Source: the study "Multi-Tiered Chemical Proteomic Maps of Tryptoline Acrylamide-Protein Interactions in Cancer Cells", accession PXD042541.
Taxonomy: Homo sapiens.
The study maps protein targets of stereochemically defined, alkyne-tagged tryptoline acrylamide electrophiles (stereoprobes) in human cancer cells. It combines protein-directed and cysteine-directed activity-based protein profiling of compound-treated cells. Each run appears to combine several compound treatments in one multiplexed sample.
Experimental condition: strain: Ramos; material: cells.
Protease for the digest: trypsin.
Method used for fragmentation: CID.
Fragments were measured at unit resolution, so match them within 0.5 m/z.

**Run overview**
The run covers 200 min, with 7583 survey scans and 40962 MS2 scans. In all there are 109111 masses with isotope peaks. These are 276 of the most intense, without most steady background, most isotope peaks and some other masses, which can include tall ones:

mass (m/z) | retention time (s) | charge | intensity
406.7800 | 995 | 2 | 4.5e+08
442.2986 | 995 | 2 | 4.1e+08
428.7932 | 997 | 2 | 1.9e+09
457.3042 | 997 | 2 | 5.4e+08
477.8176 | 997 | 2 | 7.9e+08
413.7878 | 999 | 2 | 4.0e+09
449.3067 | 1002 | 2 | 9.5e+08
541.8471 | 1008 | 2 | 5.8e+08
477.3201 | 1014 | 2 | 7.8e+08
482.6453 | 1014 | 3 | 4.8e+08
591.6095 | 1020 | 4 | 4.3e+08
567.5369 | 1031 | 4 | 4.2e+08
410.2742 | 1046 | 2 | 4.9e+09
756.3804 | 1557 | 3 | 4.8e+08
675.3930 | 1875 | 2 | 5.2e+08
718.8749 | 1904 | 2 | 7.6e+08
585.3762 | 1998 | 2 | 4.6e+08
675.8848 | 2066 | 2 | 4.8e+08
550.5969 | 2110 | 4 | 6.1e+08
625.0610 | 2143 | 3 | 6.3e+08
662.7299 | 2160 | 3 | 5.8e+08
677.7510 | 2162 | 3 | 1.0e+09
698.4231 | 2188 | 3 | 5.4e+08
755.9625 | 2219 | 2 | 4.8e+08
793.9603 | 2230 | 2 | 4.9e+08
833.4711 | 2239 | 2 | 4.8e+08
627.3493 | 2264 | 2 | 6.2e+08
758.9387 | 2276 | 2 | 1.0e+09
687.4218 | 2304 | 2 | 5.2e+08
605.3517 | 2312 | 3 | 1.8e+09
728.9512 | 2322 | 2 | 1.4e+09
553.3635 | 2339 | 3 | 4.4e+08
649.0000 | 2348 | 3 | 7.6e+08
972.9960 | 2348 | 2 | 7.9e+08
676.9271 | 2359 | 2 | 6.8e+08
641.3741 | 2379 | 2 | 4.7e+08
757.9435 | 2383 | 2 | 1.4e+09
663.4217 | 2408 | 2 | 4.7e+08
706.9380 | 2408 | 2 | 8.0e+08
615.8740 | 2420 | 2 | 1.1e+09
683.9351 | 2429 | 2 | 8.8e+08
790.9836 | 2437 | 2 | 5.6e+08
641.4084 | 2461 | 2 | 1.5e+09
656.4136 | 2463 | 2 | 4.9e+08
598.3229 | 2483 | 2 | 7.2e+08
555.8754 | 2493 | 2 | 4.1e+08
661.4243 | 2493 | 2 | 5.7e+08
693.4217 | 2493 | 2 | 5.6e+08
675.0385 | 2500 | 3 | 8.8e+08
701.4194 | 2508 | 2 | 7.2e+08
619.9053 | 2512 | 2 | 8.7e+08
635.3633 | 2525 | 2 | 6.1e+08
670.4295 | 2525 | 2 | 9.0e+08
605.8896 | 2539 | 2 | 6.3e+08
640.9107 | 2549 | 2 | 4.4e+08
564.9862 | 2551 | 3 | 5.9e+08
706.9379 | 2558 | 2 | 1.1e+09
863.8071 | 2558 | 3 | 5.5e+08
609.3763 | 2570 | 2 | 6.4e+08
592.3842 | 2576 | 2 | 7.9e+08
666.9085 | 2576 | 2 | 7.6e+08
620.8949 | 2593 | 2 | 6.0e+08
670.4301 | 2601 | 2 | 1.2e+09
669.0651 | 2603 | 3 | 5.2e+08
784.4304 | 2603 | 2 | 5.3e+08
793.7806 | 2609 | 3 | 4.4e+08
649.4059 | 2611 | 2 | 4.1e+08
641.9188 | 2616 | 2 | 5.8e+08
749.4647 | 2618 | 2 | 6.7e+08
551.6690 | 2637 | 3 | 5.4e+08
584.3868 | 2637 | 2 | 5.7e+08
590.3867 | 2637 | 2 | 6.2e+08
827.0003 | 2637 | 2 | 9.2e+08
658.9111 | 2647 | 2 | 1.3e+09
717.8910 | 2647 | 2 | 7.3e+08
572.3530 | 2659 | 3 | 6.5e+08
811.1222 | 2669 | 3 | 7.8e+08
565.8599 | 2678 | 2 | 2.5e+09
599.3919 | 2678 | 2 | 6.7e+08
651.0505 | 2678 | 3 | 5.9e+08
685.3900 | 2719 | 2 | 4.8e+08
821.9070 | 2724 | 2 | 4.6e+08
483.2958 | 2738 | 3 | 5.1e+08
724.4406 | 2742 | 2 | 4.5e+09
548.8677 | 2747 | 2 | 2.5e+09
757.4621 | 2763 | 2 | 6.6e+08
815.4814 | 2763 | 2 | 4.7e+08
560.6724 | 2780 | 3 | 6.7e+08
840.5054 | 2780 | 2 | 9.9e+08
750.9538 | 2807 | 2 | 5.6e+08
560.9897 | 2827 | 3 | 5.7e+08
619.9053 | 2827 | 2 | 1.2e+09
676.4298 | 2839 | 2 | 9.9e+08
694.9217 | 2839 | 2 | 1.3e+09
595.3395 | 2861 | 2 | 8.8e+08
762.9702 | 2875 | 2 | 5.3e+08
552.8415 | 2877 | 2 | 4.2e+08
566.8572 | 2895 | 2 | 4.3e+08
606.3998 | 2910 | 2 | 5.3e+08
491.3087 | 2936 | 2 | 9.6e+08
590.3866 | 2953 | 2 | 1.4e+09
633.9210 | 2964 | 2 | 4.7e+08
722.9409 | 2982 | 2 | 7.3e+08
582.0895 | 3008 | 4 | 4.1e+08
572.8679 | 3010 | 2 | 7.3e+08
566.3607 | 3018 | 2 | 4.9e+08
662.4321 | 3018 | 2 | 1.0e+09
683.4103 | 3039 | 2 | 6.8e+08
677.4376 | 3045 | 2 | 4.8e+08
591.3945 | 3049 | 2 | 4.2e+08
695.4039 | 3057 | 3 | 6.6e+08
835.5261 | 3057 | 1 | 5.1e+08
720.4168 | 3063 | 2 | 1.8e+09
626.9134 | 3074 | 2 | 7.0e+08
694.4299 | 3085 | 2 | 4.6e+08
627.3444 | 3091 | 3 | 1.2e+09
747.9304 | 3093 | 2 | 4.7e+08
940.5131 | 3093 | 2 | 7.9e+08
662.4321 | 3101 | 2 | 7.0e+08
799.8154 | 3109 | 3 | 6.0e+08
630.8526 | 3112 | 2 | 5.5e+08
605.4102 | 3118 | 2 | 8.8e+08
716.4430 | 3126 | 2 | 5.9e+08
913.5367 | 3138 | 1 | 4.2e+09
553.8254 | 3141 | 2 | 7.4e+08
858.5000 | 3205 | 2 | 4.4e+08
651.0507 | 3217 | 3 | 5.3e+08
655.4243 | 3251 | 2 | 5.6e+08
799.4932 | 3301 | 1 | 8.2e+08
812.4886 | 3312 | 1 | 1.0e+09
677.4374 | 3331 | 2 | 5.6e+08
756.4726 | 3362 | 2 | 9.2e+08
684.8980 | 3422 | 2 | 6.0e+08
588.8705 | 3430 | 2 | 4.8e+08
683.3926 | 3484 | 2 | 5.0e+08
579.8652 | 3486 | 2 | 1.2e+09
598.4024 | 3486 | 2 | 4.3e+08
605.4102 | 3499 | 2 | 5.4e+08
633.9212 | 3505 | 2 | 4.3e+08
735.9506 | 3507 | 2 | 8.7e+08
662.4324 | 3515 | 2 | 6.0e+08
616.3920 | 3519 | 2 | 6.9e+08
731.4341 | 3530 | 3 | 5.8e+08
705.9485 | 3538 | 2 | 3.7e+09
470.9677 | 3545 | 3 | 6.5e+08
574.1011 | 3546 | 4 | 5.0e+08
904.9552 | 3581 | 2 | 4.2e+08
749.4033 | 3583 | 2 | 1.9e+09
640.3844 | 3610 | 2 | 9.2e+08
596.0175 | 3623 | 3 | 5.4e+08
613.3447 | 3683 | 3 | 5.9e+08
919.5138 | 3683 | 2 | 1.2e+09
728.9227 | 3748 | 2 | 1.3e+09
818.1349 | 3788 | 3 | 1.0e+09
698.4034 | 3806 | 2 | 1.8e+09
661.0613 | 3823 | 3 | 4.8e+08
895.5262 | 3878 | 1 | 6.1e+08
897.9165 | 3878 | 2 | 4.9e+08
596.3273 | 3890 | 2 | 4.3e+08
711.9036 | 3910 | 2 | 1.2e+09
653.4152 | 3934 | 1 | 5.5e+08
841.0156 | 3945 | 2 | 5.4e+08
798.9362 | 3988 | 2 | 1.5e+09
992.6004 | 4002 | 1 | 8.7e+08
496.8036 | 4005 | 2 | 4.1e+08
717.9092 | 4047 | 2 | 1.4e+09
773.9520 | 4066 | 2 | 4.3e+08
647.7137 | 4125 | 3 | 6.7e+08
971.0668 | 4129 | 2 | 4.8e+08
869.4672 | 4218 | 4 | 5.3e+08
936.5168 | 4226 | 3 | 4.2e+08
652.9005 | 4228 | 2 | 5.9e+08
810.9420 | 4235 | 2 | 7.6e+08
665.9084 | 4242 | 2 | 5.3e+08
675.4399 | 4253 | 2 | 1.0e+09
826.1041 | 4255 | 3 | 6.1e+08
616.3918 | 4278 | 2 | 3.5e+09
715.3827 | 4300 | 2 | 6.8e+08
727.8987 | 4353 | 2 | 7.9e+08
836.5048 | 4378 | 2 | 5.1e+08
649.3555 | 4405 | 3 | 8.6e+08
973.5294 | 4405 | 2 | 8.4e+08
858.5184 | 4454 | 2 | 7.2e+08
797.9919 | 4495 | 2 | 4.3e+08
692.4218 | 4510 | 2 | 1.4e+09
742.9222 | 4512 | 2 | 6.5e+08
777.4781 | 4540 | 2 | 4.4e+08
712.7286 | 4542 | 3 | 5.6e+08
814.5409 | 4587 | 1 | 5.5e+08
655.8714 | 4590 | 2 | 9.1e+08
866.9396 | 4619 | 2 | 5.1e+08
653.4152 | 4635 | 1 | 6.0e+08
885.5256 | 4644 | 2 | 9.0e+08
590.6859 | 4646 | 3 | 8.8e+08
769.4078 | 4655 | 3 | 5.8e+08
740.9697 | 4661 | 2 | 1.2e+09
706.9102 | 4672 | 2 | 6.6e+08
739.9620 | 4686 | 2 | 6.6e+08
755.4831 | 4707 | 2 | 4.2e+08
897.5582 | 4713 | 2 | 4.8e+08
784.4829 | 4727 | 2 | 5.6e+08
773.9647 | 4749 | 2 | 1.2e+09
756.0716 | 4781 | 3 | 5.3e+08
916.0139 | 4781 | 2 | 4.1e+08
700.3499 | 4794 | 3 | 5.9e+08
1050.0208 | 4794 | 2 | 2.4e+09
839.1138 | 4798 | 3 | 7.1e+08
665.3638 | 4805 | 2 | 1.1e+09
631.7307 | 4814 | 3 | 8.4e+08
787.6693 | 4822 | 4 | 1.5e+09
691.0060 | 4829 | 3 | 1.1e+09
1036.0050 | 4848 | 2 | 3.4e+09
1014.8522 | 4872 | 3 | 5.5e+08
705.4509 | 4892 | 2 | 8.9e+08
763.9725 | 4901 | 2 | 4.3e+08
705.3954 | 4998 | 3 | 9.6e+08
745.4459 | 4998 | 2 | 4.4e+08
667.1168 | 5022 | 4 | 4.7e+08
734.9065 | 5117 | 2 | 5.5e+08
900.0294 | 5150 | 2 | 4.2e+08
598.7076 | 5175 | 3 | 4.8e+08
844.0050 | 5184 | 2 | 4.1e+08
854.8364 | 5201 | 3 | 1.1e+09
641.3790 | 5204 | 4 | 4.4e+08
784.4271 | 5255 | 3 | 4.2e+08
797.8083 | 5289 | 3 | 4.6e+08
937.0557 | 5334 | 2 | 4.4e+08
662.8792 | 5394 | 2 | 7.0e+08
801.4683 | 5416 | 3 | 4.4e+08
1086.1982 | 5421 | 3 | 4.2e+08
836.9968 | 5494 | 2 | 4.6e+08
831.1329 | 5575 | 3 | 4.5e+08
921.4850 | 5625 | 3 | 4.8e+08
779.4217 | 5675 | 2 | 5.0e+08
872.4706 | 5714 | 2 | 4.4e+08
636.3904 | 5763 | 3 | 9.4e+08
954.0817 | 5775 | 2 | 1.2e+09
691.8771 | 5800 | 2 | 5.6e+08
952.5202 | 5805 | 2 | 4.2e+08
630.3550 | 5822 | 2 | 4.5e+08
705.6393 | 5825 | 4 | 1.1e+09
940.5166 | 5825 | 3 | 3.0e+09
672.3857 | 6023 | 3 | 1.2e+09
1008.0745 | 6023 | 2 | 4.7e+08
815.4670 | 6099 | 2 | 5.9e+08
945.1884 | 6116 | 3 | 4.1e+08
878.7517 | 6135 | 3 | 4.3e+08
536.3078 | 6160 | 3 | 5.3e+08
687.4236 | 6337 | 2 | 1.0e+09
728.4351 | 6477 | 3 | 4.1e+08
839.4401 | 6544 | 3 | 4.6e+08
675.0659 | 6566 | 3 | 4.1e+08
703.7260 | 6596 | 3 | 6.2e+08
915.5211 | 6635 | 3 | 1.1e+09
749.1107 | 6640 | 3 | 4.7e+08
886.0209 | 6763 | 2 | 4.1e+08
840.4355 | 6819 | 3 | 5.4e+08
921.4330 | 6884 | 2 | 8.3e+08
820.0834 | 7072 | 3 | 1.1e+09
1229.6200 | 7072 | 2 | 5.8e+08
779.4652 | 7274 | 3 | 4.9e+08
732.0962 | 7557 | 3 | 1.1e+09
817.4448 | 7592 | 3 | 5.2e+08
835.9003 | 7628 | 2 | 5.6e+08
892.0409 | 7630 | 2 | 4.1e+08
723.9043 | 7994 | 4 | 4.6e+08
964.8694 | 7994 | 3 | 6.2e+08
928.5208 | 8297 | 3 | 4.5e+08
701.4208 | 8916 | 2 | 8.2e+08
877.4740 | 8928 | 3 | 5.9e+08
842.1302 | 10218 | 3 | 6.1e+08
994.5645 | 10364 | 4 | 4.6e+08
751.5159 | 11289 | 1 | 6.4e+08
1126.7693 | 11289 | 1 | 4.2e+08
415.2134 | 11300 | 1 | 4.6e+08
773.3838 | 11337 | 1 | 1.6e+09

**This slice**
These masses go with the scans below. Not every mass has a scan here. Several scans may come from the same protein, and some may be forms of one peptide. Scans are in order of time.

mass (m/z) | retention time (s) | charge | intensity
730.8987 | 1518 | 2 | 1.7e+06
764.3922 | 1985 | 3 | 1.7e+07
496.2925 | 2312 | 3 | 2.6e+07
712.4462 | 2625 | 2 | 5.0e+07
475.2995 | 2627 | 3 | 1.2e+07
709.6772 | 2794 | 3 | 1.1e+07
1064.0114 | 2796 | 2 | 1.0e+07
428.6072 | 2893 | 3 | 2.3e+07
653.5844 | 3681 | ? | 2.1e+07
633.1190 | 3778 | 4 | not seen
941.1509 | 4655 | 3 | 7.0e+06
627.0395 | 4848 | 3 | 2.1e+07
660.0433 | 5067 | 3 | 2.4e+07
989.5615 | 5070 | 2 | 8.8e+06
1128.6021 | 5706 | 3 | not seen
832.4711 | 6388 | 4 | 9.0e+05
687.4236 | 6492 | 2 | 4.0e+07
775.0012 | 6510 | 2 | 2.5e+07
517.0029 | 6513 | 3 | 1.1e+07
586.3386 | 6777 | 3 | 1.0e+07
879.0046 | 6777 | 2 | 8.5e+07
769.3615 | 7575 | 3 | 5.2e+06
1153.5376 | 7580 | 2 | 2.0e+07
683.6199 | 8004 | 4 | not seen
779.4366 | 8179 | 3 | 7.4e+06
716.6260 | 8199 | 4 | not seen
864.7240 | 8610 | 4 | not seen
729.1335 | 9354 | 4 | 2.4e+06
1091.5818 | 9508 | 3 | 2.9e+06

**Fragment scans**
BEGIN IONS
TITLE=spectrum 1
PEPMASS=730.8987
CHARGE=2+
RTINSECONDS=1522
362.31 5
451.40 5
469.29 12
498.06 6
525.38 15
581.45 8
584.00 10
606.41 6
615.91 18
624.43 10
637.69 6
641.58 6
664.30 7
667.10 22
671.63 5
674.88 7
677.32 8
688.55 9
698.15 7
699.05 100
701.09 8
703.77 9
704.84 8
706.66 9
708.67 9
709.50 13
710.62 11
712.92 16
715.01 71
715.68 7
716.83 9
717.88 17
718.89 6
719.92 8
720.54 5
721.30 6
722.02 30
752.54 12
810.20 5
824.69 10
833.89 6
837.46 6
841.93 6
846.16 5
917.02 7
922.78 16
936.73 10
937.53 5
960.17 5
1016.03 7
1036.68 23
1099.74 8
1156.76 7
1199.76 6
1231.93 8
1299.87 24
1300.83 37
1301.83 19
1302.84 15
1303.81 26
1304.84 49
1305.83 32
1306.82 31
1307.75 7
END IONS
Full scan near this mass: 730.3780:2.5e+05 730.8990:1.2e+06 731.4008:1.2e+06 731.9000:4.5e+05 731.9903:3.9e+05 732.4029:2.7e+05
Peptide: [TMTpro]-GYVQQGVYSR
Probability: 0.90
From: Zinc finger MIZ domain-containing protein 2 (ZMIZ2, Q8NF64)
Matched peaks: 362.31 (b1); 525.38 (b2); 581.45 (y5); 606.41 (b3-H2O); 624.43 (b3); 709.50 (y6); 722.02 (precursor-H2O++); 752.54 (b4); 837.46 (y7); 936.73 (y8); 1036.68 (b7); 1099.74 (y9); 1199.76 (b8)

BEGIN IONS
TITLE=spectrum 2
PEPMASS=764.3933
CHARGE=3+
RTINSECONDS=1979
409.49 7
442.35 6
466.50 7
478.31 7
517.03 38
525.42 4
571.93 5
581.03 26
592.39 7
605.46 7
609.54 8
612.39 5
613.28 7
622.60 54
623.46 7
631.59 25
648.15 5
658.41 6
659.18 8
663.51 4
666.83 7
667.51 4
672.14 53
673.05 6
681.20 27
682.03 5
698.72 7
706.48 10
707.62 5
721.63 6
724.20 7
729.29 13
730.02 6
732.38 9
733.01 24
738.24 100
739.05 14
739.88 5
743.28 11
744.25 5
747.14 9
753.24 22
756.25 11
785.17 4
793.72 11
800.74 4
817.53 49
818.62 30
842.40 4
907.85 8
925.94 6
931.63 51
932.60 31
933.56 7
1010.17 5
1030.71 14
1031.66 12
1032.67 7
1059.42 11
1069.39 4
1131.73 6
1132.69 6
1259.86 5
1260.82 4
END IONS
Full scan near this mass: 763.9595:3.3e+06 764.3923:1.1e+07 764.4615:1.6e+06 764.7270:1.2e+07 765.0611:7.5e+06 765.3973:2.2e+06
Peptide: [TMTpro]-HYTGPGDQTVNPQNGFVR
Probability: 0.99
From: Probable ATP-dependent RNA helicase DDX20 (DDX20, Q9UHI6)
Matched peaks: 442.35 (b1); 478.31 (y4); 517.03 (b7++); 581.03 (b8++); 592.39 (y5); 605.46 (b2); 622.60 (b9-H2O++); 631.59 (b9++); 672.14 (b10-H2O++); 681.20 (b10++); 706.48 (b3); 707.62 (b3 isotope); 738.24 (b11++); 756.25 (y14-H2O++); 793.72 (y15++); 817.53 (y7); 818.62 (y7 isotope); 931.63 (y8); 932.60 (y8 isotope); 1030.71 (y9); 1059.42 (b17++); 1131.73 (y10); 1259.86 (y11); 1260.82 (y11 isotope)

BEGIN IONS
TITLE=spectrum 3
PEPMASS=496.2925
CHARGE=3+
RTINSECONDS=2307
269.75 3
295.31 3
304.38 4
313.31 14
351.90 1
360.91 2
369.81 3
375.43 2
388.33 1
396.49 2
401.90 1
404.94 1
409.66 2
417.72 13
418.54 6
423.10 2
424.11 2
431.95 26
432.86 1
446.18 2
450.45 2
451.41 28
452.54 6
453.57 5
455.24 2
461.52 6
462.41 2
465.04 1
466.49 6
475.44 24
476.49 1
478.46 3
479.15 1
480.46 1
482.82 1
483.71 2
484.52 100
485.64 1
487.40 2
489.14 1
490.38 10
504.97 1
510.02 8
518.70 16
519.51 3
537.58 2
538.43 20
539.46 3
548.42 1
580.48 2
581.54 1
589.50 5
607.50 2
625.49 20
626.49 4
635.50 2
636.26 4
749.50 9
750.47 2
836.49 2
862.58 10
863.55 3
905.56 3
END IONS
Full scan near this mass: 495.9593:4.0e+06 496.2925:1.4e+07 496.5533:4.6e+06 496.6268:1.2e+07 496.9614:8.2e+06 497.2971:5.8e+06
Peptide: AQHLADILSSK[TMTpro]
Probability: 0.99
From: Probable ATP-dependent RNA helicase DDX20 (DDX20, Q9UHI6)
Matched peaks: 269.75 (y2++); 313.31 (y3++); 369.81 (y4++); 375.43 (b7++); 431.95 (b8++); 450.45 (b4); 451.41 (y1); 452.54 (y1 isotope); 475.44 (b9++); 490.38 (precursor-H2O+++); 538.43 (y2); 539.46 (y2 isotope); 607.50 (y3-H2O); 625.49 (y3); 626.49 (y3 isotope); 749.50 (b7); 750.47 (b7 isotope); 862.58 (b8); 863.55 (b8 isotope)

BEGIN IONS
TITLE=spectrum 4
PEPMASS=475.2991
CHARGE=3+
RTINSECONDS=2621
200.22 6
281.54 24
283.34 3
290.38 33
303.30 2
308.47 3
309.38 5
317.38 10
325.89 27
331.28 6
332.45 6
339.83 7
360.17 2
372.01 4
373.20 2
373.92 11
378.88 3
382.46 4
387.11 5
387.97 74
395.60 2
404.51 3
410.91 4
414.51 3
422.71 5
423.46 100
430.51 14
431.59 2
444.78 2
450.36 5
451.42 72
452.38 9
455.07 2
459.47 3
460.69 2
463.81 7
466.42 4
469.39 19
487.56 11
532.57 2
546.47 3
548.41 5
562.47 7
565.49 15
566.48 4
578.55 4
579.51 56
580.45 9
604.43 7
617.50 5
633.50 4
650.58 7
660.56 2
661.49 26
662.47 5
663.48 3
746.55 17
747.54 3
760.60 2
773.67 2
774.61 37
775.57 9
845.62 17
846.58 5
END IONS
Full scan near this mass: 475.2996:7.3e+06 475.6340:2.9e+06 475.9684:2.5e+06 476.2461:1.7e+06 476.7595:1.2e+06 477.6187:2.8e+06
Peptide: [TMTpro]-EGLGLAQK[TMTpro]
Probability: 0.95
From: CCR4-NOT transcription complex subunit 3 (CNOT3, O75175)
Matched peaks: 290.38 (y2++); 325.89 (y3++); 331.28 (b4++); 382.46 (y4++); 387.97 (b5++); 410.91 (y5++); 423.46 (b6++); 451.42 (y1); 452.38 (y1 isotope); 469.39 (precursor-H2O+++); 487.56 (b7++); 562.47 (y2-NH3); 579.51 (y2); 580.45 (y2 isotope); 604.43 (b3); 650.58 (y3); 661.49 (b4); 662.47 (b4 isotope); 746.55 (y4-NH3 or a5); 774.61 (b5); 775.57 (b5 isotope); 845.62 (b6); 846.58 (b6 isotope)

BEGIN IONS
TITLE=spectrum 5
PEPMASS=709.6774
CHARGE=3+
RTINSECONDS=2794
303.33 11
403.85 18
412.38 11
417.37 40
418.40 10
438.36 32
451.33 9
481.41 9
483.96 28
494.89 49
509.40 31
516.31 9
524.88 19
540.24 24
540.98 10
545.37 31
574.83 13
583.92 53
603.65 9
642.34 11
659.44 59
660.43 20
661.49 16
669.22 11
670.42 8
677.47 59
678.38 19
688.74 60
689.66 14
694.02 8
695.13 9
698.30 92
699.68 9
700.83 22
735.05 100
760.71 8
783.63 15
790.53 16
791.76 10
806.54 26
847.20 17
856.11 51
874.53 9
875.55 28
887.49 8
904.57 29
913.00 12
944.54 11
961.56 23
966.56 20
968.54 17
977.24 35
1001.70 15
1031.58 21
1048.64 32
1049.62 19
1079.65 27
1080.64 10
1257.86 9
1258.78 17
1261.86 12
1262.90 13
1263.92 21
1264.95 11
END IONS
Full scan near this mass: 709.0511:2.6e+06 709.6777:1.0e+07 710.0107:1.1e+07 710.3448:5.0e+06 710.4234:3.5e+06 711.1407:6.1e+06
Peptide: [TMTpro]-GFPAEC[Carbamidomethyl]ISGNMNQNQR
Probability: 0.99
From: Probable ATP-dependent RNA helicase DDX20 (DDX20, Q9UHI6)
Matched peaks: 303.33 (y2); 417.37 (y3); 418.40 (y3 isotope); 481.41 (a2 or y8++); 509.40 (b2); 524.88 (y9++); 545.37 (y4); 583.92 (b8++); 659.44 (y5); 660.43 (y5 isotope); 677.47 (b4); 678.38 (b4 isotope); 735.05 (b11++); 790.53 (y6); 806.54 (b5); 847.20 (b13-H2O++); 856.11 (b13++); 887.49 (y7-NH3); 904.57 (y7); 913.00 (b14++); 944.54 (y8-NH3); 961.56 (y8); 966.56 (b6); 977.24 (b15++); 1031.58 (y9-NH3); 1048.64 (y9); 1049.62 (y9 isotope); 1079.65 (b7); 1080.64 (b7 isotope)

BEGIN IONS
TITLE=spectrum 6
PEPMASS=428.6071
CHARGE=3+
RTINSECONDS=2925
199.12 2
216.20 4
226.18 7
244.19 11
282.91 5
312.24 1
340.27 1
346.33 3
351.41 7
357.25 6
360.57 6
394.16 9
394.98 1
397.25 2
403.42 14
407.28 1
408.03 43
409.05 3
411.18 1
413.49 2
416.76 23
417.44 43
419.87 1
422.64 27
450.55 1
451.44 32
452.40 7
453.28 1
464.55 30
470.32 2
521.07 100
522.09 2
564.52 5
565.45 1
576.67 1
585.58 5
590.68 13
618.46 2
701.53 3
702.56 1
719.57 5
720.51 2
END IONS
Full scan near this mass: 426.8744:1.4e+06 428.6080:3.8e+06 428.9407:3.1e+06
Peptide: NELLLHLK[TMTpro]
Probability: 0.99
From: Ras association domain-containing protein 2 (RASSF2, P50749)
Matched peaks: 216.20 (a2); 244.19 (b2); 282.91 (y2++); 351.41 (y3++); 357.25 (b3); 408.03 (y4++); 417.44 (b7++); 422.64 (precursor-H2O+++); 451.44 (y1); 464.55 (y5++); 470.32 (b4); 521.07 (y6++); 564.52 (y2); 585.58 (y7++); 701.53 (y3); 702.56 (y3 isotope); 720.51 (b6)

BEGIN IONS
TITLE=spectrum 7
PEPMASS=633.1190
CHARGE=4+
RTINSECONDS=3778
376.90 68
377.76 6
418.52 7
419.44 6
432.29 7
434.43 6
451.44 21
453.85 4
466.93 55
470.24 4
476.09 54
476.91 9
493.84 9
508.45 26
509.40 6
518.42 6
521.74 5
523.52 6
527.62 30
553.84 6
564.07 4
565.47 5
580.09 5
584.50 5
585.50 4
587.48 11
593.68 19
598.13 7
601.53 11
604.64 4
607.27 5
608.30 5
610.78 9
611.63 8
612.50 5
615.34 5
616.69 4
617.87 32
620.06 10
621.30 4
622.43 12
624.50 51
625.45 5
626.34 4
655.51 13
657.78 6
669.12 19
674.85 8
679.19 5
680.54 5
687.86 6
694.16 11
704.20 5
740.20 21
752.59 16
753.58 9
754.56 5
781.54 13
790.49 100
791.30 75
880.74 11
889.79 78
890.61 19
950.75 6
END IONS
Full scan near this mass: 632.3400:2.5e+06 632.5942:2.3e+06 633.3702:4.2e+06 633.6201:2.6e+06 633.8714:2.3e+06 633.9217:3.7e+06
Peptide: [TMTpro]-VK[TMTpro]DPTEEATPTPFGK[TMTpro]
Probability: 0.99
From: Rab3 GTPase-activating protein non-catalytic subunit (RAB3GAP2, Q9H2M9)
Matched peaks: 376.90 (y4++); 451.44 (y1); 476.09 (y6++); 508.45 (y2); 509.40 (y2 isotope); 655.51 (y3); 740.20 (b8++); 752.59 (y4); 753.58 (y4 isotope); 880.74 (b11-H2O++); 889.79 (b11++); 950.75 (y6)

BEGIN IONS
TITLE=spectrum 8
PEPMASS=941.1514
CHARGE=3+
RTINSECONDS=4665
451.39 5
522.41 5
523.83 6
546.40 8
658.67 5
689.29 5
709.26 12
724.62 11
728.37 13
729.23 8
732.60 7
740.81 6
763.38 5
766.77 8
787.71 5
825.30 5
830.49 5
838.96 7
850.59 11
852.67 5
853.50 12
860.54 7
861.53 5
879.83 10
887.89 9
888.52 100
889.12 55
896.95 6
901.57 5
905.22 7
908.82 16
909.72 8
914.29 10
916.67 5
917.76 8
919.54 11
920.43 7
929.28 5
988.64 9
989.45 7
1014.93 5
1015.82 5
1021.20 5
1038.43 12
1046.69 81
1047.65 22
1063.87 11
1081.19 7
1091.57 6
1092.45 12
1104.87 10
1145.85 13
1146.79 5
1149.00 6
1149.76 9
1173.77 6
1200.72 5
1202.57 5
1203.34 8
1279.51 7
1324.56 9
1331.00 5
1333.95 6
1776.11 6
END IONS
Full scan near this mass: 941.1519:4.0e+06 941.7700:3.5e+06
Peptide: [TMTpro]-AAVWGAQGQNC[Carbamidomethyl]TQVPVSSASELTR
Probability: 0.90
From: Isoform 3 of Zinc finger CCCH-type antiviral protein 1 (ZC3HAV1, Q7Z2W4-3)
Matched peaks: 546.40 (b3); 724.62 (b11++); 732.60 (b4); 763.38 (y7); 825.30 (y15++); 838.96 (b13++); 850.59 (y8); 860.54 (b6); 888.52 (b14++); 889.12 (y16++); 917.76 (y17++); 988.64 (b7); 989.45 (b7 isotope); 1021.20 (b17-H2O++); 1046.69 (y10); 1047.65 (y10 isotope); 1145.85 (y11 or a9); 1173.77 (b9); 1324.56 (b23++); 1776.11 (b14)

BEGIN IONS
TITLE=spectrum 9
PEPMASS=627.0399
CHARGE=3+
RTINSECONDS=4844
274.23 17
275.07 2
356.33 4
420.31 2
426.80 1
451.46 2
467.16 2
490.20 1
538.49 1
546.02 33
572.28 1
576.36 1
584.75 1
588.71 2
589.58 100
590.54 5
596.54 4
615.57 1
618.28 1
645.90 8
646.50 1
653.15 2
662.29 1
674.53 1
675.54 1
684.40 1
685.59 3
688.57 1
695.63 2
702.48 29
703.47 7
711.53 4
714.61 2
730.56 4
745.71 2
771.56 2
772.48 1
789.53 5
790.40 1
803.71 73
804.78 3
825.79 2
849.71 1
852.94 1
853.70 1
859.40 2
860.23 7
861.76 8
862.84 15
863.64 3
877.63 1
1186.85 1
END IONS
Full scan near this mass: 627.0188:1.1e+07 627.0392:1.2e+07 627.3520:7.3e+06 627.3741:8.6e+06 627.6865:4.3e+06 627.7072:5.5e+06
Peptide: [TMTpro]-DK[TMTpro]PLELWDVR
Probability: 0.95
From: WD repeat-containing protein 11 (WDR11, Q9BZH6)
Matched peaks: 274.23 (y2); 596.54 (b5++); 653.15 (b6++); 730.56 (y9++); 803.71 (b8++)

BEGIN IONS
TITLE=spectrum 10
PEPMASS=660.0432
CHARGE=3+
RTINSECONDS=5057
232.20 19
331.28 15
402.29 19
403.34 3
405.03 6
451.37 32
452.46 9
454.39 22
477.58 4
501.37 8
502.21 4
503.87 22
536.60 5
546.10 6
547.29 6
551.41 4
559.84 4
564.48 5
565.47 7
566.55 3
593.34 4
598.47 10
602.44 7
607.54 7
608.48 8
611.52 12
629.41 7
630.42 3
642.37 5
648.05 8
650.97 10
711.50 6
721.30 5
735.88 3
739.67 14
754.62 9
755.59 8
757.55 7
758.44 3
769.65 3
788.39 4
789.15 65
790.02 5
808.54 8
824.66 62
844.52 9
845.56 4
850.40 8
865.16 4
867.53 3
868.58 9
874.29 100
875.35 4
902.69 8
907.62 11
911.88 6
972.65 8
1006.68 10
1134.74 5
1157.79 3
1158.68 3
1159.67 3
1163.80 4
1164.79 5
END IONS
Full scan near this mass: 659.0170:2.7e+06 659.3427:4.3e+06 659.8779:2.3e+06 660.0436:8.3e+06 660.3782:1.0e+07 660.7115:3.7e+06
Peptide: [TMTpro]-FVQEVVQSQQVAVGR
Probability: 0.99
From: Rho guanine nucleotide exchange factor 1 (ARHGEF1, Q92888)
Matched peaks: 232.20 (y2); 331.28 (y3); 402.29 (y4); 403.34 (y4 isotope); 454.39 (b5++); 501.37 (y5); 502.21 (y5 isotope); 503.87 (b6++); 536.60 (y10++); 551.41 (b2); 602.44 (b8-H2O++); 611.52 (b8++ or y6-H2O); 629.41 (y6); 630.42 (y6 isotope); 739.67 (b10++); 757.55 (y7); 758.44 (y7 isotope); 789.15 (b11++); 808.54 (b4); 824.66 (b12++); 844.52 (y8); 845.56 (y8 isotope); 874.29 (b13++); 902.69 (b14++); 907.62 (b5); 972.65 (y9); 1006.68 (b6); 1134.74 (b7)

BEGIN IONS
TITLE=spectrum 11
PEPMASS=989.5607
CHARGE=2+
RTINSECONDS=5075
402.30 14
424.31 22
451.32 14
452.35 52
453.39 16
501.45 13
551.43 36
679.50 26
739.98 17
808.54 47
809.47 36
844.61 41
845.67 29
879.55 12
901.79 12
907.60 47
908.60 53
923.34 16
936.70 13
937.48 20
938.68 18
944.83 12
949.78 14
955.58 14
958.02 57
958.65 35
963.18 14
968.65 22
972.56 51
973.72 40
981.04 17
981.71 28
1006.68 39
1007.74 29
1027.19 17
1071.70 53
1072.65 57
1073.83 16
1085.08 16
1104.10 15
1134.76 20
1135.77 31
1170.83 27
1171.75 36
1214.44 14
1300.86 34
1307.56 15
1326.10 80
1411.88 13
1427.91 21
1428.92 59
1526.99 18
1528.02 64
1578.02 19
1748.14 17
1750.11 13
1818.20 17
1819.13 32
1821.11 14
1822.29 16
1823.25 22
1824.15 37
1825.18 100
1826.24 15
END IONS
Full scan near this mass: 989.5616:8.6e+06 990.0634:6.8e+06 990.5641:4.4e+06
Same neutral mass as scan 10, at another charge and at about the same time. Recurring here: scan 10's b4, b5, b6, b7, y4, y5, y8 and y9.
Peptide: [TMTpro]-FVQEVVQSQQVAVGR
Probability: 0.99
From: Rho guanine nucleotide exchange factor 1 (ARHGEF1, Q92888)
Matched peaks: 402.30 (y4); 424.31 (a1); 452.35 (b1); 453.39 (b1 isotope); 501.45 (y5); 551.43 (b2); 679.50 (b3); 808.54 (b4); 844.61 (y8); 879.55 (a5); 907.60 (b5); 955.58 (y9-NH3); 972.56 (y9); 973.72 (y9 isotope); 1006.68 (b6); 1007.74 (b6 isotope); 1071.70 (y10); 1134.76 (b7); 1170.83 (y11); 1427.91 (y13); 1526.99 (y14)

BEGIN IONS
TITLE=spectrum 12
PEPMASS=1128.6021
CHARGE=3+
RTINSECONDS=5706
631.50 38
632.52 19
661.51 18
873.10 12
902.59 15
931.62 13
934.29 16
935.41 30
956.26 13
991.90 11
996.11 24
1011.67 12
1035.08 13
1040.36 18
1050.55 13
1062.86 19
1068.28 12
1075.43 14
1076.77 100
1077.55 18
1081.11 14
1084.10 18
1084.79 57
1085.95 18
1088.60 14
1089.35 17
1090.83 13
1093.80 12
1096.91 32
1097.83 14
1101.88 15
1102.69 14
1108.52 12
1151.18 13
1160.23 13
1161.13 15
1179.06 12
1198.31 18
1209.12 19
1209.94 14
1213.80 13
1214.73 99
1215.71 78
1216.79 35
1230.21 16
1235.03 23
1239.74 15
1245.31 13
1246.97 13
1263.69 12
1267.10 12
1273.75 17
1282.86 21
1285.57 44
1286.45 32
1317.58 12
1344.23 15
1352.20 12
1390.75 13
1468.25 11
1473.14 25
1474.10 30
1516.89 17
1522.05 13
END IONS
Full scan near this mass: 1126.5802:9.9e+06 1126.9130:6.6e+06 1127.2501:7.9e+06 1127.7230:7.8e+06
Peptide: [TMTpro]-NLVPTTPGESTAPAQVSTLPQ[Deamidated]SPAALSSSNR
Probability: 0.20
Other candidates: [TMTpro]-NLVPTTPGESTAPAQVSTLPQSPAALSSSNR picked at isotope +1 0.10; [TMTpro]-NLVPTTPGESTAPAQVSTLPQSPAALSSSN[Deamidated]R 0.05
From: Isoform 3 of Zinc finger CCCH-type antiviral protein 1 (ZC3HAV1, Q7Z2W4-3), if the peptide is right
Matched peaks, taking the likeliest candidate: 631.50 (b3); 632.52 (b3 isotope); 902.59 (y9); 1084.79 (b8); 1085.95 (b8 isotope); 1179.06 (y24++); 1198.31 (b21++); 1213.80 (b9); 1282.86 (b10-H2O); 1516.89 (y15)

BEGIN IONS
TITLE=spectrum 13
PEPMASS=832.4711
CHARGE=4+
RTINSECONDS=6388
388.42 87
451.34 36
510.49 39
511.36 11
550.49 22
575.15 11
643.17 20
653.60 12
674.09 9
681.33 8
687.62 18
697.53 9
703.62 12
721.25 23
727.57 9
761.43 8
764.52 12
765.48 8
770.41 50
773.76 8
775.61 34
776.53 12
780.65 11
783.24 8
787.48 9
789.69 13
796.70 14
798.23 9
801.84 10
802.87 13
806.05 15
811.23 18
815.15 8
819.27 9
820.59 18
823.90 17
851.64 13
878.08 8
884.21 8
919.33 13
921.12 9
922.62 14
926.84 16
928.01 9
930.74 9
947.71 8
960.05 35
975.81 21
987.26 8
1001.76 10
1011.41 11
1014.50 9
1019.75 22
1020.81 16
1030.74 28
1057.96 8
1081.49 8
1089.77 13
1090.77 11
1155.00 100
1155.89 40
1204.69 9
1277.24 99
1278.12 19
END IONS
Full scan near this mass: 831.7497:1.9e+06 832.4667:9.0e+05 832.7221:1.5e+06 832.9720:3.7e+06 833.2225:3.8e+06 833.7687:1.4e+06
Peptide: NIVHC[Carbamidomethyl]DLK[TMTpro]PENVLLASAEPFPQVK[TMTpro]
Probability: 0.99
From: Serine/threonine-protein kinase D3 (PRKD3, O94806)
Matched peaks: 388.42 (y4++); 451.34 (y1); 510.49 (y6++); 550.49 (y2); 575.15 (y7++); 643.17 (b8++); 770.41 (b18+++); 775.61 (y4); 776.53 (y4 isotope); 802.87 (y12++ or b19+++); 919.33 (b13++); 922.62 (y5); 975.81 (b14++); 1011.41 (b15++); 1019.75 (y6); 1020.81 (y6 isotope); 1155.00 (b18++)

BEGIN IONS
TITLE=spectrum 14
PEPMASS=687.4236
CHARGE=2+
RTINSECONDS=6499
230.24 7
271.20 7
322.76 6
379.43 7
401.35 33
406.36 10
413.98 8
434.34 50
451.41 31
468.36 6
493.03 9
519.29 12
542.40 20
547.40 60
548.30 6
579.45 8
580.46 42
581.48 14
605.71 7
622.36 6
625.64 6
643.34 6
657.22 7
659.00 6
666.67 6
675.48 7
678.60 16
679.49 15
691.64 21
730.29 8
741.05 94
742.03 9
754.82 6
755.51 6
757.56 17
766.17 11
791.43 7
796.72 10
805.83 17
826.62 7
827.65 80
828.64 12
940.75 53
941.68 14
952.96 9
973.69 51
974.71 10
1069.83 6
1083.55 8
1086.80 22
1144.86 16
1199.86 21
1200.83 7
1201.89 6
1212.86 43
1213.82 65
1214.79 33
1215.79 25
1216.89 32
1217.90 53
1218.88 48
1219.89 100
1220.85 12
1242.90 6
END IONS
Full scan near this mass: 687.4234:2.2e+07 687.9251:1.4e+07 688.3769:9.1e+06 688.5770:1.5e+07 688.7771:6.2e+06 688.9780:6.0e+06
Peptide: [TMTpro]-EIPLSEILR
Probability: 0.99
From: Serine/threonine-protein kinase D3 (PRKD3, O94806)
Matched peaks: 271.20 (y2-NH3); 401.35 (y3); 406.36 (a1); 434.34 (b1); 547.40 (b2); 548.30 (b2 isotope); 678.60 (precursor-H2O++); 757.56 (b4); 826.62 (b5-H2O); 827.65 (y7); 828.64 (y7 isotope); 940.75 (y8); 941.68 (y8 isotope); 973.69 (b6); 974.71 (b6 isotope); 1086.80 (b7); 1199.86 (b8); 1200.83 (b8 isotope)

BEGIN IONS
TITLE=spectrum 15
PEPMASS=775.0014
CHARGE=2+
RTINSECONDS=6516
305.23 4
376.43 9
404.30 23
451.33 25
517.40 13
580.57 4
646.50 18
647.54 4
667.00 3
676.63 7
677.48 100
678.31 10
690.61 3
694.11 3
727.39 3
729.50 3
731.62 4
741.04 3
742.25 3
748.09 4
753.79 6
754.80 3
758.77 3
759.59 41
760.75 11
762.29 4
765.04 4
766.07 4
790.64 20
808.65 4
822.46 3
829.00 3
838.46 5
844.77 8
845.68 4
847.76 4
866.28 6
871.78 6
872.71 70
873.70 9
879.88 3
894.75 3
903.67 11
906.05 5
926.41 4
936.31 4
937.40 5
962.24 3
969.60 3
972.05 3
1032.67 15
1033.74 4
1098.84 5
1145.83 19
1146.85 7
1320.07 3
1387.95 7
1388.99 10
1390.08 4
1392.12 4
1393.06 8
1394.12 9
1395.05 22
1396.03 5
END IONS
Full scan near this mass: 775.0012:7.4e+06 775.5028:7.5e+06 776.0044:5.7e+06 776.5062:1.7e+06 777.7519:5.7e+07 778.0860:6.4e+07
Peptide: [TMTpro]-VIELLPEK[TMTpro]
Probability: 0.99
From: Rab3 GTPase-activating protein non-catalytic subunit (RAB3GAP2, Q9H2M9)
Matched peaks: 376.43 (a1); 404.30 (b1); 451.33 (y1); 517.40 (b2); 580.57 (y2); 646.50 (b3); 647.54 (b3 isotope); 677.48 (y3); 678.31 (y3 isotope); 731.62 (a4); 759.59 (b4); 760.75 (b4 isotope); 766.07 (precursor-H2O++); 790.64 (y4); 872.71 (b5); 873.70 (b5 isotope); 903.67 (y5); 969.60 (b6); 1032.67 (y6); 1033.74 (y6 isotope); 1098.84 (b7); 1145.83 (y7); 1146.85 (y7 isotope)

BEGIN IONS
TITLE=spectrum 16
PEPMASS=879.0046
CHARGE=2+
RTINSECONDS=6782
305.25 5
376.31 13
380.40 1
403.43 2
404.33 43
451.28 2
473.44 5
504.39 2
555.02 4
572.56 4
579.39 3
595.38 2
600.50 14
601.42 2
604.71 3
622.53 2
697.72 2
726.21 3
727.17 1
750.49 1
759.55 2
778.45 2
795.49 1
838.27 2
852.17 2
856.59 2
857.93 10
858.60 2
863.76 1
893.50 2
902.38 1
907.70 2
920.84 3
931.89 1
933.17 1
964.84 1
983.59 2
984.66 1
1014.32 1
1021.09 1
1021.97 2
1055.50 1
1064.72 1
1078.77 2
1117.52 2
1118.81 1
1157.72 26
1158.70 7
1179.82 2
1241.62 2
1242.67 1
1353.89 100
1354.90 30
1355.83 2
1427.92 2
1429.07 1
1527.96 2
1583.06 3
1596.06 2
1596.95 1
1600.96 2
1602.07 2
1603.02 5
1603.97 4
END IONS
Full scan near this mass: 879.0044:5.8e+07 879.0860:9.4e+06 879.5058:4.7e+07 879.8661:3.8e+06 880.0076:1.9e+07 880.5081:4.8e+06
Peptide: [TMTpro]-VPVPPNVAFELDR
Probability: 0.99
From: Rho guanine nucleotide exchange factor 1 (ARHGEF1, Q92888)
Matched peaks: 376.31 (a1); 404.33 (b1); 473.44 (a2); 572.56 (a3); 579.39 (y10++); 600.50 (b3); 601.42 (b3 isotope); 697.72 (b4); 1078.77 (b8); 1157.72 (y10); 1158.70 (y10 isotope); 1353.89 (y12); 1354.90 (b10); 1355.83 (b10 isotope); 1583.06 (b12)

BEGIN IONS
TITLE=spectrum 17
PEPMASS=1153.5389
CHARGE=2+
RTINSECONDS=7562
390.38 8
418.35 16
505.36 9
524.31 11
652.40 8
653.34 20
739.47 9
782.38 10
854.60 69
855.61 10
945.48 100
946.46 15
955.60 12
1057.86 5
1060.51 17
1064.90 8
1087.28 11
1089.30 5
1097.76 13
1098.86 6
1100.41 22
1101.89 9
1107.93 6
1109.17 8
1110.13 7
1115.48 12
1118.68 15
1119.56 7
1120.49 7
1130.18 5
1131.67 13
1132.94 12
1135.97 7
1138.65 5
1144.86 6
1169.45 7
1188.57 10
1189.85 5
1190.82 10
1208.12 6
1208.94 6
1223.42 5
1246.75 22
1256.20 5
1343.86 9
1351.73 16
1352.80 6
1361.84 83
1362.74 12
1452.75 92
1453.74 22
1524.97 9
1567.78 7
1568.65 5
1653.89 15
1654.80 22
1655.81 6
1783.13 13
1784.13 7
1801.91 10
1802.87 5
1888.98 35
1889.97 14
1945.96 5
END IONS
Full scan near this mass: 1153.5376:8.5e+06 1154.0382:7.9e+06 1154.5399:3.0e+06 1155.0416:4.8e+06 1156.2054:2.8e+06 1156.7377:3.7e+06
Peptide: [TMTpro]-LSFSDTYQDYEEYWR
Probability: 0.99
From: Probable ATP-dependent RNA helicase DDX20 (DDX20, Q9UHI6)
Matched peaks: 390.38 (a1); 418.35 (b1); 505.36 (b2); 524.31 (y3); 652.40 (b3); 653.34 (y4); 739.47 (b4); 782.38 (y5); 854.60 (b5); 855.61 (b5 isotope); 945.48 (y6); 946.46 (y6 isotope); 955.60 (b6); 1060.51 (y7); 1118.68 (b7); 1119.56 (b7 isotope); 1144.86 (precursor-H2O++); 1188.57 (y8); 1246.75 (b8); 1343.86 (b9-H2O); 1351.73 (y9); 1352.80 (y9 isotope); 1361.84 (b9); 1362.74 (b9 isotope); 1452.75 (y10); 1453.74 (y10 isotope); 1524.97 (b10); 1567.78 (y11); 1568.65 (y11 isotope); 1653.89 (b11); 1654.80 (y12); 1655.81 (y12 isotope); 1801.91 (y13); 1802.87 (y13 isotope); 1888.98 (y14); 1889.97 (y14 isotope); 1945.96 (b13)

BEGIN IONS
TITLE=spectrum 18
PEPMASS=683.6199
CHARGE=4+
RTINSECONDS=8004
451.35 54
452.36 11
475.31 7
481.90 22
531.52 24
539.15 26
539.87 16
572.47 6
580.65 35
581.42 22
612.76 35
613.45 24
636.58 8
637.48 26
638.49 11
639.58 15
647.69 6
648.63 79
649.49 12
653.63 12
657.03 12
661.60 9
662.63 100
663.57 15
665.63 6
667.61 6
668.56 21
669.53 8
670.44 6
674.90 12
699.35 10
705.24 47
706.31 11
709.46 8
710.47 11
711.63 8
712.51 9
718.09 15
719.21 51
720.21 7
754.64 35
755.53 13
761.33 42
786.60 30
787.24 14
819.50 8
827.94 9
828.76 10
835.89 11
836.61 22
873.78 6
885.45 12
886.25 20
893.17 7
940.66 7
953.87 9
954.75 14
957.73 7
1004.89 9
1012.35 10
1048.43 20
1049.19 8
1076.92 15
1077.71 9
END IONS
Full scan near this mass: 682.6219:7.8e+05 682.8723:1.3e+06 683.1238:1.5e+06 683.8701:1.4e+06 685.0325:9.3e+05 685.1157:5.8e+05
Peptide: [TMTpro]-IENSAEEFALYVVHTSGEK[TMTpro]
Probability: 0.99
From: Ras association domain-containing protein 2 (RASSF2, P50749)
Matched peaks: 451.35 (y1); 452.36 (y1 isotope); 531.52 (y7++); 580.65 (y2); 637.48 (y3); 638.49 (y3 isotope); 648.63 (b9++); 661.60 (b3); 662.63 (y9++); 705.24 (b10++); 719.21 (y10++); 754.64 (y11++); 786.60 (b11++); 819.50 (b5); 827.94 (y12++); 885.45 (b13++); 1004.89 (b15++); 1048.43 (b16++); 1076.92 (b17++)

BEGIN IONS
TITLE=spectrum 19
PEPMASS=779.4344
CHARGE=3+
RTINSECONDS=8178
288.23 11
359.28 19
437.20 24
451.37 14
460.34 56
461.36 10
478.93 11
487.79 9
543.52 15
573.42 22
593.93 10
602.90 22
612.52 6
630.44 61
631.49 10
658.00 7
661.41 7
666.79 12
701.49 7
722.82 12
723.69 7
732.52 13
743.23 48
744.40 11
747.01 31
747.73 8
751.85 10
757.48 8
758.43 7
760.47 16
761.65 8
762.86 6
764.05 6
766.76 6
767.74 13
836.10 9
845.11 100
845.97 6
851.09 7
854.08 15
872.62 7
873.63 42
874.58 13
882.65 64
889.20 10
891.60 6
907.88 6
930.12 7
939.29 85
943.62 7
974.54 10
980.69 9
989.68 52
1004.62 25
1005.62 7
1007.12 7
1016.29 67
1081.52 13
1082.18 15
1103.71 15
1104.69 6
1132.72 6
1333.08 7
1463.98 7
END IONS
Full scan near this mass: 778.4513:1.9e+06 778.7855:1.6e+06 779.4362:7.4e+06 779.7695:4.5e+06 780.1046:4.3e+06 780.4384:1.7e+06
Peptide: [TMTpro]-ELNVITETQC[Carbamidomethyl]TLGLTALR
Probability: 0.99
From: PHD finger protein 10 (PHF10, Q8WUB8)
Matched peaks: 288.23 (y2); 359.28 (y3); 460.34 (y4); 461.36 (y4 isotope); 573.42 (y5); 602.90 (b8++); 612.52 (y6-H2O); 630.44 (y6); 631.49 (y6 isotope); 658.00 (b9-H2O++); 661.41 (b3); 666.79 (b9++); 732.52 (y13++ or a4); 747.01 (b10++); 760.47 (b4); 761.65 (b4 isotope); 845.11 (b12-H2O++); 854.08 (b12++); 873.63 (b5 or b13-H2O++); 882.65 (b13++); 930.12 (b14-H2O++); 939.29 (b14++); 974.54 (b6); 980.69 (b15-H2O++); 989.68 (b15++); 1004.62 (y9); 1005.62 (y9 isotope); 1016.29 (b16-H2O++); 1081.52 (b17++); 1103.71 (b7); 1104.69 (b7 isotope); 1132.72 (y10); 1463.98 (y13)

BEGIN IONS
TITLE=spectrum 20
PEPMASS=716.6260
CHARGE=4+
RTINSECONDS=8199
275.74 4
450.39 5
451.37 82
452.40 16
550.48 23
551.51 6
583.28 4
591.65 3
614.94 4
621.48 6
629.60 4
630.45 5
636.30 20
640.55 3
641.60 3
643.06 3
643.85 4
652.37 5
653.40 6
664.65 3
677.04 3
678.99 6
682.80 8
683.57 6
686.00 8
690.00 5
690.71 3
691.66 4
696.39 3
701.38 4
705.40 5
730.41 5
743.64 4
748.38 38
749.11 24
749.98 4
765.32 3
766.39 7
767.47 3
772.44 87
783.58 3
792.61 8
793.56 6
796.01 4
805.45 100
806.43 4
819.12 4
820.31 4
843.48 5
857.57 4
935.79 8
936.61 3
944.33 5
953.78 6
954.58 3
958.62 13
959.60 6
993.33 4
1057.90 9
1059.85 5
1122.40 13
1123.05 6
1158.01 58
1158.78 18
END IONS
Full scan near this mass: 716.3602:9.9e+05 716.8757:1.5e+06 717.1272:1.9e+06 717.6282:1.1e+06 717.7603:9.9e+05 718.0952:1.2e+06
Peptide: [TMTpro]-MFFLDPSDLDVERDEEAVK[TMTpro]
Probability: 0.99
From: Serine/threonine-protein kinase D3 (PRKD3, O94806)
Matched peaks: 451.37 (y1); 452.40 (y1 isotope); 550.48 (y2); 551.51 (y2 isotope); 583.28 (b2); 621.48 (y3); 636.30 (y14+++); 690.00 (y9++); 730.41 (b3); 843.48 (b4); 935.79 (b13++); 953.78 (y14++); 958.62 (b5); 959.60 (b5 isotope); 1057.90 (b15++); 1122.40 (b16++); 1158.01 (b17++)

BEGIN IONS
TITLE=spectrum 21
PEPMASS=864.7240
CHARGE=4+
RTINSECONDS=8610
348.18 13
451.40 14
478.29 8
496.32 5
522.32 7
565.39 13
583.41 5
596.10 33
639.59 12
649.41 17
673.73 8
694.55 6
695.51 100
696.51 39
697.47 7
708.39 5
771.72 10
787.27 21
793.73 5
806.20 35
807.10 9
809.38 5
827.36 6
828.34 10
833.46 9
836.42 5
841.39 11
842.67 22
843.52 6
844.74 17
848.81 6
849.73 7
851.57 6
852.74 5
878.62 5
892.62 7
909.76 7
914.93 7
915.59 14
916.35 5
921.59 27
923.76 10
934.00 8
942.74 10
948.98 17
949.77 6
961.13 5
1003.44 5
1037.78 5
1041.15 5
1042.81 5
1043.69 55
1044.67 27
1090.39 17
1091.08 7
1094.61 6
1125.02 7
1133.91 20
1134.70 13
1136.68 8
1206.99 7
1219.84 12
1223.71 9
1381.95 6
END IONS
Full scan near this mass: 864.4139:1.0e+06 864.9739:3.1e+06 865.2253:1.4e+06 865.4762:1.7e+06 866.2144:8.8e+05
Peptide: [TMTpro]-DSAAPSPIPGADNLSADPVVSPPTSIPFK[TMTpro]
Probability: 0.90
From: FK506-binding protein 15 (FKBP15, Q5T1M5)
Matched peaks: 348.18 (y3++); 451.40 (y1); 596.10 (y8++); 639.59 (y9++); 649.41 (b4); 695.51 (y3); 696.51 (y3 isotope); 787.27 (y12++); 806.20 (b14++); 833.46 (b6); 844.74 (y13++); 849.73 (b15++); 878.62 (y5-NH3); 923.76 (y15++); 942.74 (b17++); 1043.69 (b8); 1044.67 (b8 isotope); 1090.39 (b20++); 1094.61 (y18++); 1133.91 (b21++)

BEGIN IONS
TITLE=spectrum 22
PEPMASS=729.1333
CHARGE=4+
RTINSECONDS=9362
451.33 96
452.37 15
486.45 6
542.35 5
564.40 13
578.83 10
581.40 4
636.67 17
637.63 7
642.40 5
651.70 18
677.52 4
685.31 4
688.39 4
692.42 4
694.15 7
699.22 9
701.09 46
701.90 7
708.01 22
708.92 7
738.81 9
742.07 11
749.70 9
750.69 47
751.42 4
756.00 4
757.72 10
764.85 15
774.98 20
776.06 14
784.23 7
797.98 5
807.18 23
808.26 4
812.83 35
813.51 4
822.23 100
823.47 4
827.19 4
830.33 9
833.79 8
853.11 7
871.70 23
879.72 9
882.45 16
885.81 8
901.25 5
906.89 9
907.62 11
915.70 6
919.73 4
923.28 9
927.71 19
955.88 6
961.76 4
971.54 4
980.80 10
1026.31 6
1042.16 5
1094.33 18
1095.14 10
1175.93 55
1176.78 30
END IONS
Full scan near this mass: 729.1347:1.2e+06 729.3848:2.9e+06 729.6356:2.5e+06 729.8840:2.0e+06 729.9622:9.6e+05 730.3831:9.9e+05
Peptide: IHQPYTLTFAELVEDYEHYIK[TMTpro]
Probability: 0.99
From: Probable ATP-dependent RNA helicase DDX20 (DDX20, Q9UHI6)
Matched peaks: 451.33 (y1); 452.37 (y1 isotope); 564.40 (y2); 651.70 (b11++); 701.09 (y8++); 708.01 (b12++); 750.69 (y9++); 757.72 (b13++); 807.18 (y10++); 812.83 (b14-H2O++); 822.23 (b14++); 871.70 (y11++); 879.72 (b15++); 906.89 (y12++); 980.80 (y13++); 1094.33 (b18++); 1175.93 (b19++)

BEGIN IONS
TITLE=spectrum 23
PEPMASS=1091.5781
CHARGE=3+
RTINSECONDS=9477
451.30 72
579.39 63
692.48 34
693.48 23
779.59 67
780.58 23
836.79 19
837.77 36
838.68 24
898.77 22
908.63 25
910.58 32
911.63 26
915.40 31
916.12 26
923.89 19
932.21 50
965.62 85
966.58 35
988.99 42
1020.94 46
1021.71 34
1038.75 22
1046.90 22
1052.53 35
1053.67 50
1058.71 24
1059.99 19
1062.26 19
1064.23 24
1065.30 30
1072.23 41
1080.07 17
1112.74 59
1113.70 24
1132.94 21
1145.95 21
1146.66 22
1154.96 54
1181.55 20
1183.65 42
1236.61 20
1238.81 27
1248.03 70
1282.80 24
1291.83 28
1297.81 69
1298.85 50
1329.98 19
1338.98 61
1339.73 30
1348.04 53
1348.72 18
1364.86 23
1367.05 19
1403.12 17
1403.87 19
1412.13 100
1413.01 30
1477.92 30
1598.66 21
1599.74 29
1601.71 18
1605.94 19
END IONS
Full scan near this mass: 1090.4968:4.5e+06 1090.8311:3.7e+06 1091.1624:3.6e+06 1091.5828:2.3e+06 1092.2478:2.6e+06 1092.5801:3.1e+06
Peptide: SGLAIVSQHDLDQLQADAINAFGESLQK[TMTpro]
Probability: 0.99
From: Nuclear pore complex protein Nup205 (NUP205, Q92621)
Matched peaks: 451.30 (y1); 579.39 (y2); 692.48 (y3); 779.59 (y4); 780.58 (y4 isotope); 898.77 (y14++); 908.63 (y5); 932.21 (b18++); 965.62 (y6); 966.58 (y6 isotope); 988.99 (b19++); 1072.23 (b21-H2O++); 1112.74 (y7); 1113.70 (y7 isotope); 1132.94 (y18++); 1154.96 (b22++); 1183.65 (y8); 1236.61 (b12); 1238.81 (b24-H2O++); 1248.03 (b24++); 1297.81 (y9); 1298.85 (y9 isotope); 1348.04 (b26++); 1364.86 (b13); 1367.05 (y22++); 1412.13 (b27++); 1477.92 (b14); 1605.94 (b15)

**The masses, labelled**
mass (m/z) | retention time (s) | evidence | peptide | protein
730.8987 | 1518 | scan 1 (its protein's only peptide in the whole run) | [TMTpro]-GYVQQGVYSR | ZMIZ2 (rests on one peptide)
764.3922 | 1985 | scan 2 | [TMTpro]-HYTGPGDQTVNPQNGFVR | DDX20
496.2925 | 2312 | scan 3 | AQHLADILSSK[TMTpro] | DDX20
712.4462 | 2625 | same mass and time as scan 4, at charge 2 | [TMTpro]-EGLGLAQK[TMTpro] | CNOT3
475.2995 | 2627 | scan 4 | [TMTpro]-EGLGLAQK[TMTpro] | CNOT3
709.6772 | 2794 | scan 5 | [TMTpro]-GFPAEC[Carbamidomethyl]ISGNMNQNQR | DDX20
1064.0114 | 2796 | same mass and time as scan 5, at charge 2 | [TMTpro]-GFPAEC[Carbamidomethyl]ISGNMNQNQR | DDX20
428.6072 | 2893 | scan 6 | NELLLHLK[TMTpro] | RASSF2
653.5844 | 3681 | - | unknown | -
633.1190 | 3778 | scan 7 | [TMTpro]-VK[TMTpro]DPTEEATPTPFGK[TMTpro] | RAB3GAP2
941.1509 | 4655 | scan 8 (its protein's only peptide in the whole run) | [TMTpro]-AAVWGAQGQNC[Carbamidomethyl]TQVPVSSASELTR | ZC3HAV1 (rests on one peptide)
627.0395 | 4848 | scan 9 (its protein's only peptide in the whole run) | [TMTpro]-DK[TMTpro]PLELWDVR | WDR11 (rests on one peptide)
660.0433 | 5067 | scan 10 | [TMTpro]-FVQEVVQSQQVAVGR | ARHGEF1
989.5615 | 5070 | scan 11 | [TMTpro]-FVQEVVQSQQVAVGR | ARHGEF1
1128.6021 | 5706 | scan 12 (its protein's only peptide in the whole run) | [TMTpro]-NLVPTTPGESTAPAQVSTLPQ[Deamidated]SPAALSSSNR (only a guess) | ZC3HAV1, if the peptide is right (rests on one peptide)
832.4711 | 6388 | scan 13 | NIVHC[Carbamidomethyl]DLK[TMTpro]PENVLLASAEPFPQVK[TMTpro] | PRKD3
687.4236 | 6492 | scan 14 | [TMTpro]-EIPLSEILR | PRKD3
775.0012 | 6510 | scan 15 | [TMTpro]-VIELLPEK[TMTpro] | RAB3GAP2
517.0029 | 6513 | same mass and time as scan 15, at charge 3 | [TMTpro]-VIELLPEK[TMTpro] | RAB3GAP2
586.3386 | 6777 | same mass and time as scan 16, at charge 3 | [TMTpro]-VPVPPNVAFELDR | ARHGEF1
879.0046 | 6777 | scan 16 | [TMTpro]-VPVPPNVAFELDR | ARHGEF1
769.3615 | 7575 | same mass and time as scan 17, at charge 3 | [TMTpro]-LSFSDTYQDYEEYWR | DDX20
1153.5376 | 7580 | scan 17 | [TMTpro]-LSFSDTYQDYEEYWR | DDX20
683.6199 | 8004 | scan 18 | [TMTpro]-IENSAEEFALYVVHTSGEK[TMTpro] | RASSF2
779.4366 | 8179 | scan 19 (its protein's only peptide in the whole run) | [TMTpro]-ELNVITETQC[Carbamidomethyl]TLGLTALR | PHF10 (rests on one peptide)
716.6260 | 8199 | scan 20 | [TMTpro]-MFFLDPSDLDVERDEEAVK[TMTpro] | PRKD3
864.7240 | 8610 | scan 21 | [TMTpro]-DSAAPSPIPGADNLSADPVVSPPTSIPFK[TMTpro] | FKBP15
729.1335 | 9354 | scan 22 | IHQPYTLTFAELVEDYEHYIK[TMTpro] | DDX20
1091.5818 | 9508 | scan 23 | SGLAIVSQHDLDQLQADAINAFGESLQK[TMTpro] | NUP205

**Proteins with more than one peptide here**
- Scans 2, 3, 5, 17 and 22: 5 peptides of Probable ATP-dependent RNA helicase DDX20 (DDX20, Q9UHI6). These scans cover residues 322-348, 583-603, 615-632 and 764-778 of its 824 residues.
- Scans 6 and 18: 2 peptides of Ras association domain-containing protein 2 (RASSF2, P50749). These scans cover residues 21-28 and 214-232 of its 326 residues.
- Scans 7 and 15: 2 peptides of Rab3 GTPase-activating protein non-catalytic subunit (RAB3GAP2, Q9H2M9). These scans cover residues 1234-1248 and 1364-1371 of its 1393 residues.
- Scans 10, 11 and 16: 2 peptides of Rho guanine nucleotide exchange factor 1 (ARHGEF1, Q92888). These scans cover residues 112-124 and 138-152 of its 912 residues.
- Scans 13, 14 and 20: 3 peptides of Serine/threonine-protein kinase D3 (PRKD3, O94806). These scans cover residues 370-388, 459-467 and 694-717 of its 890 residues.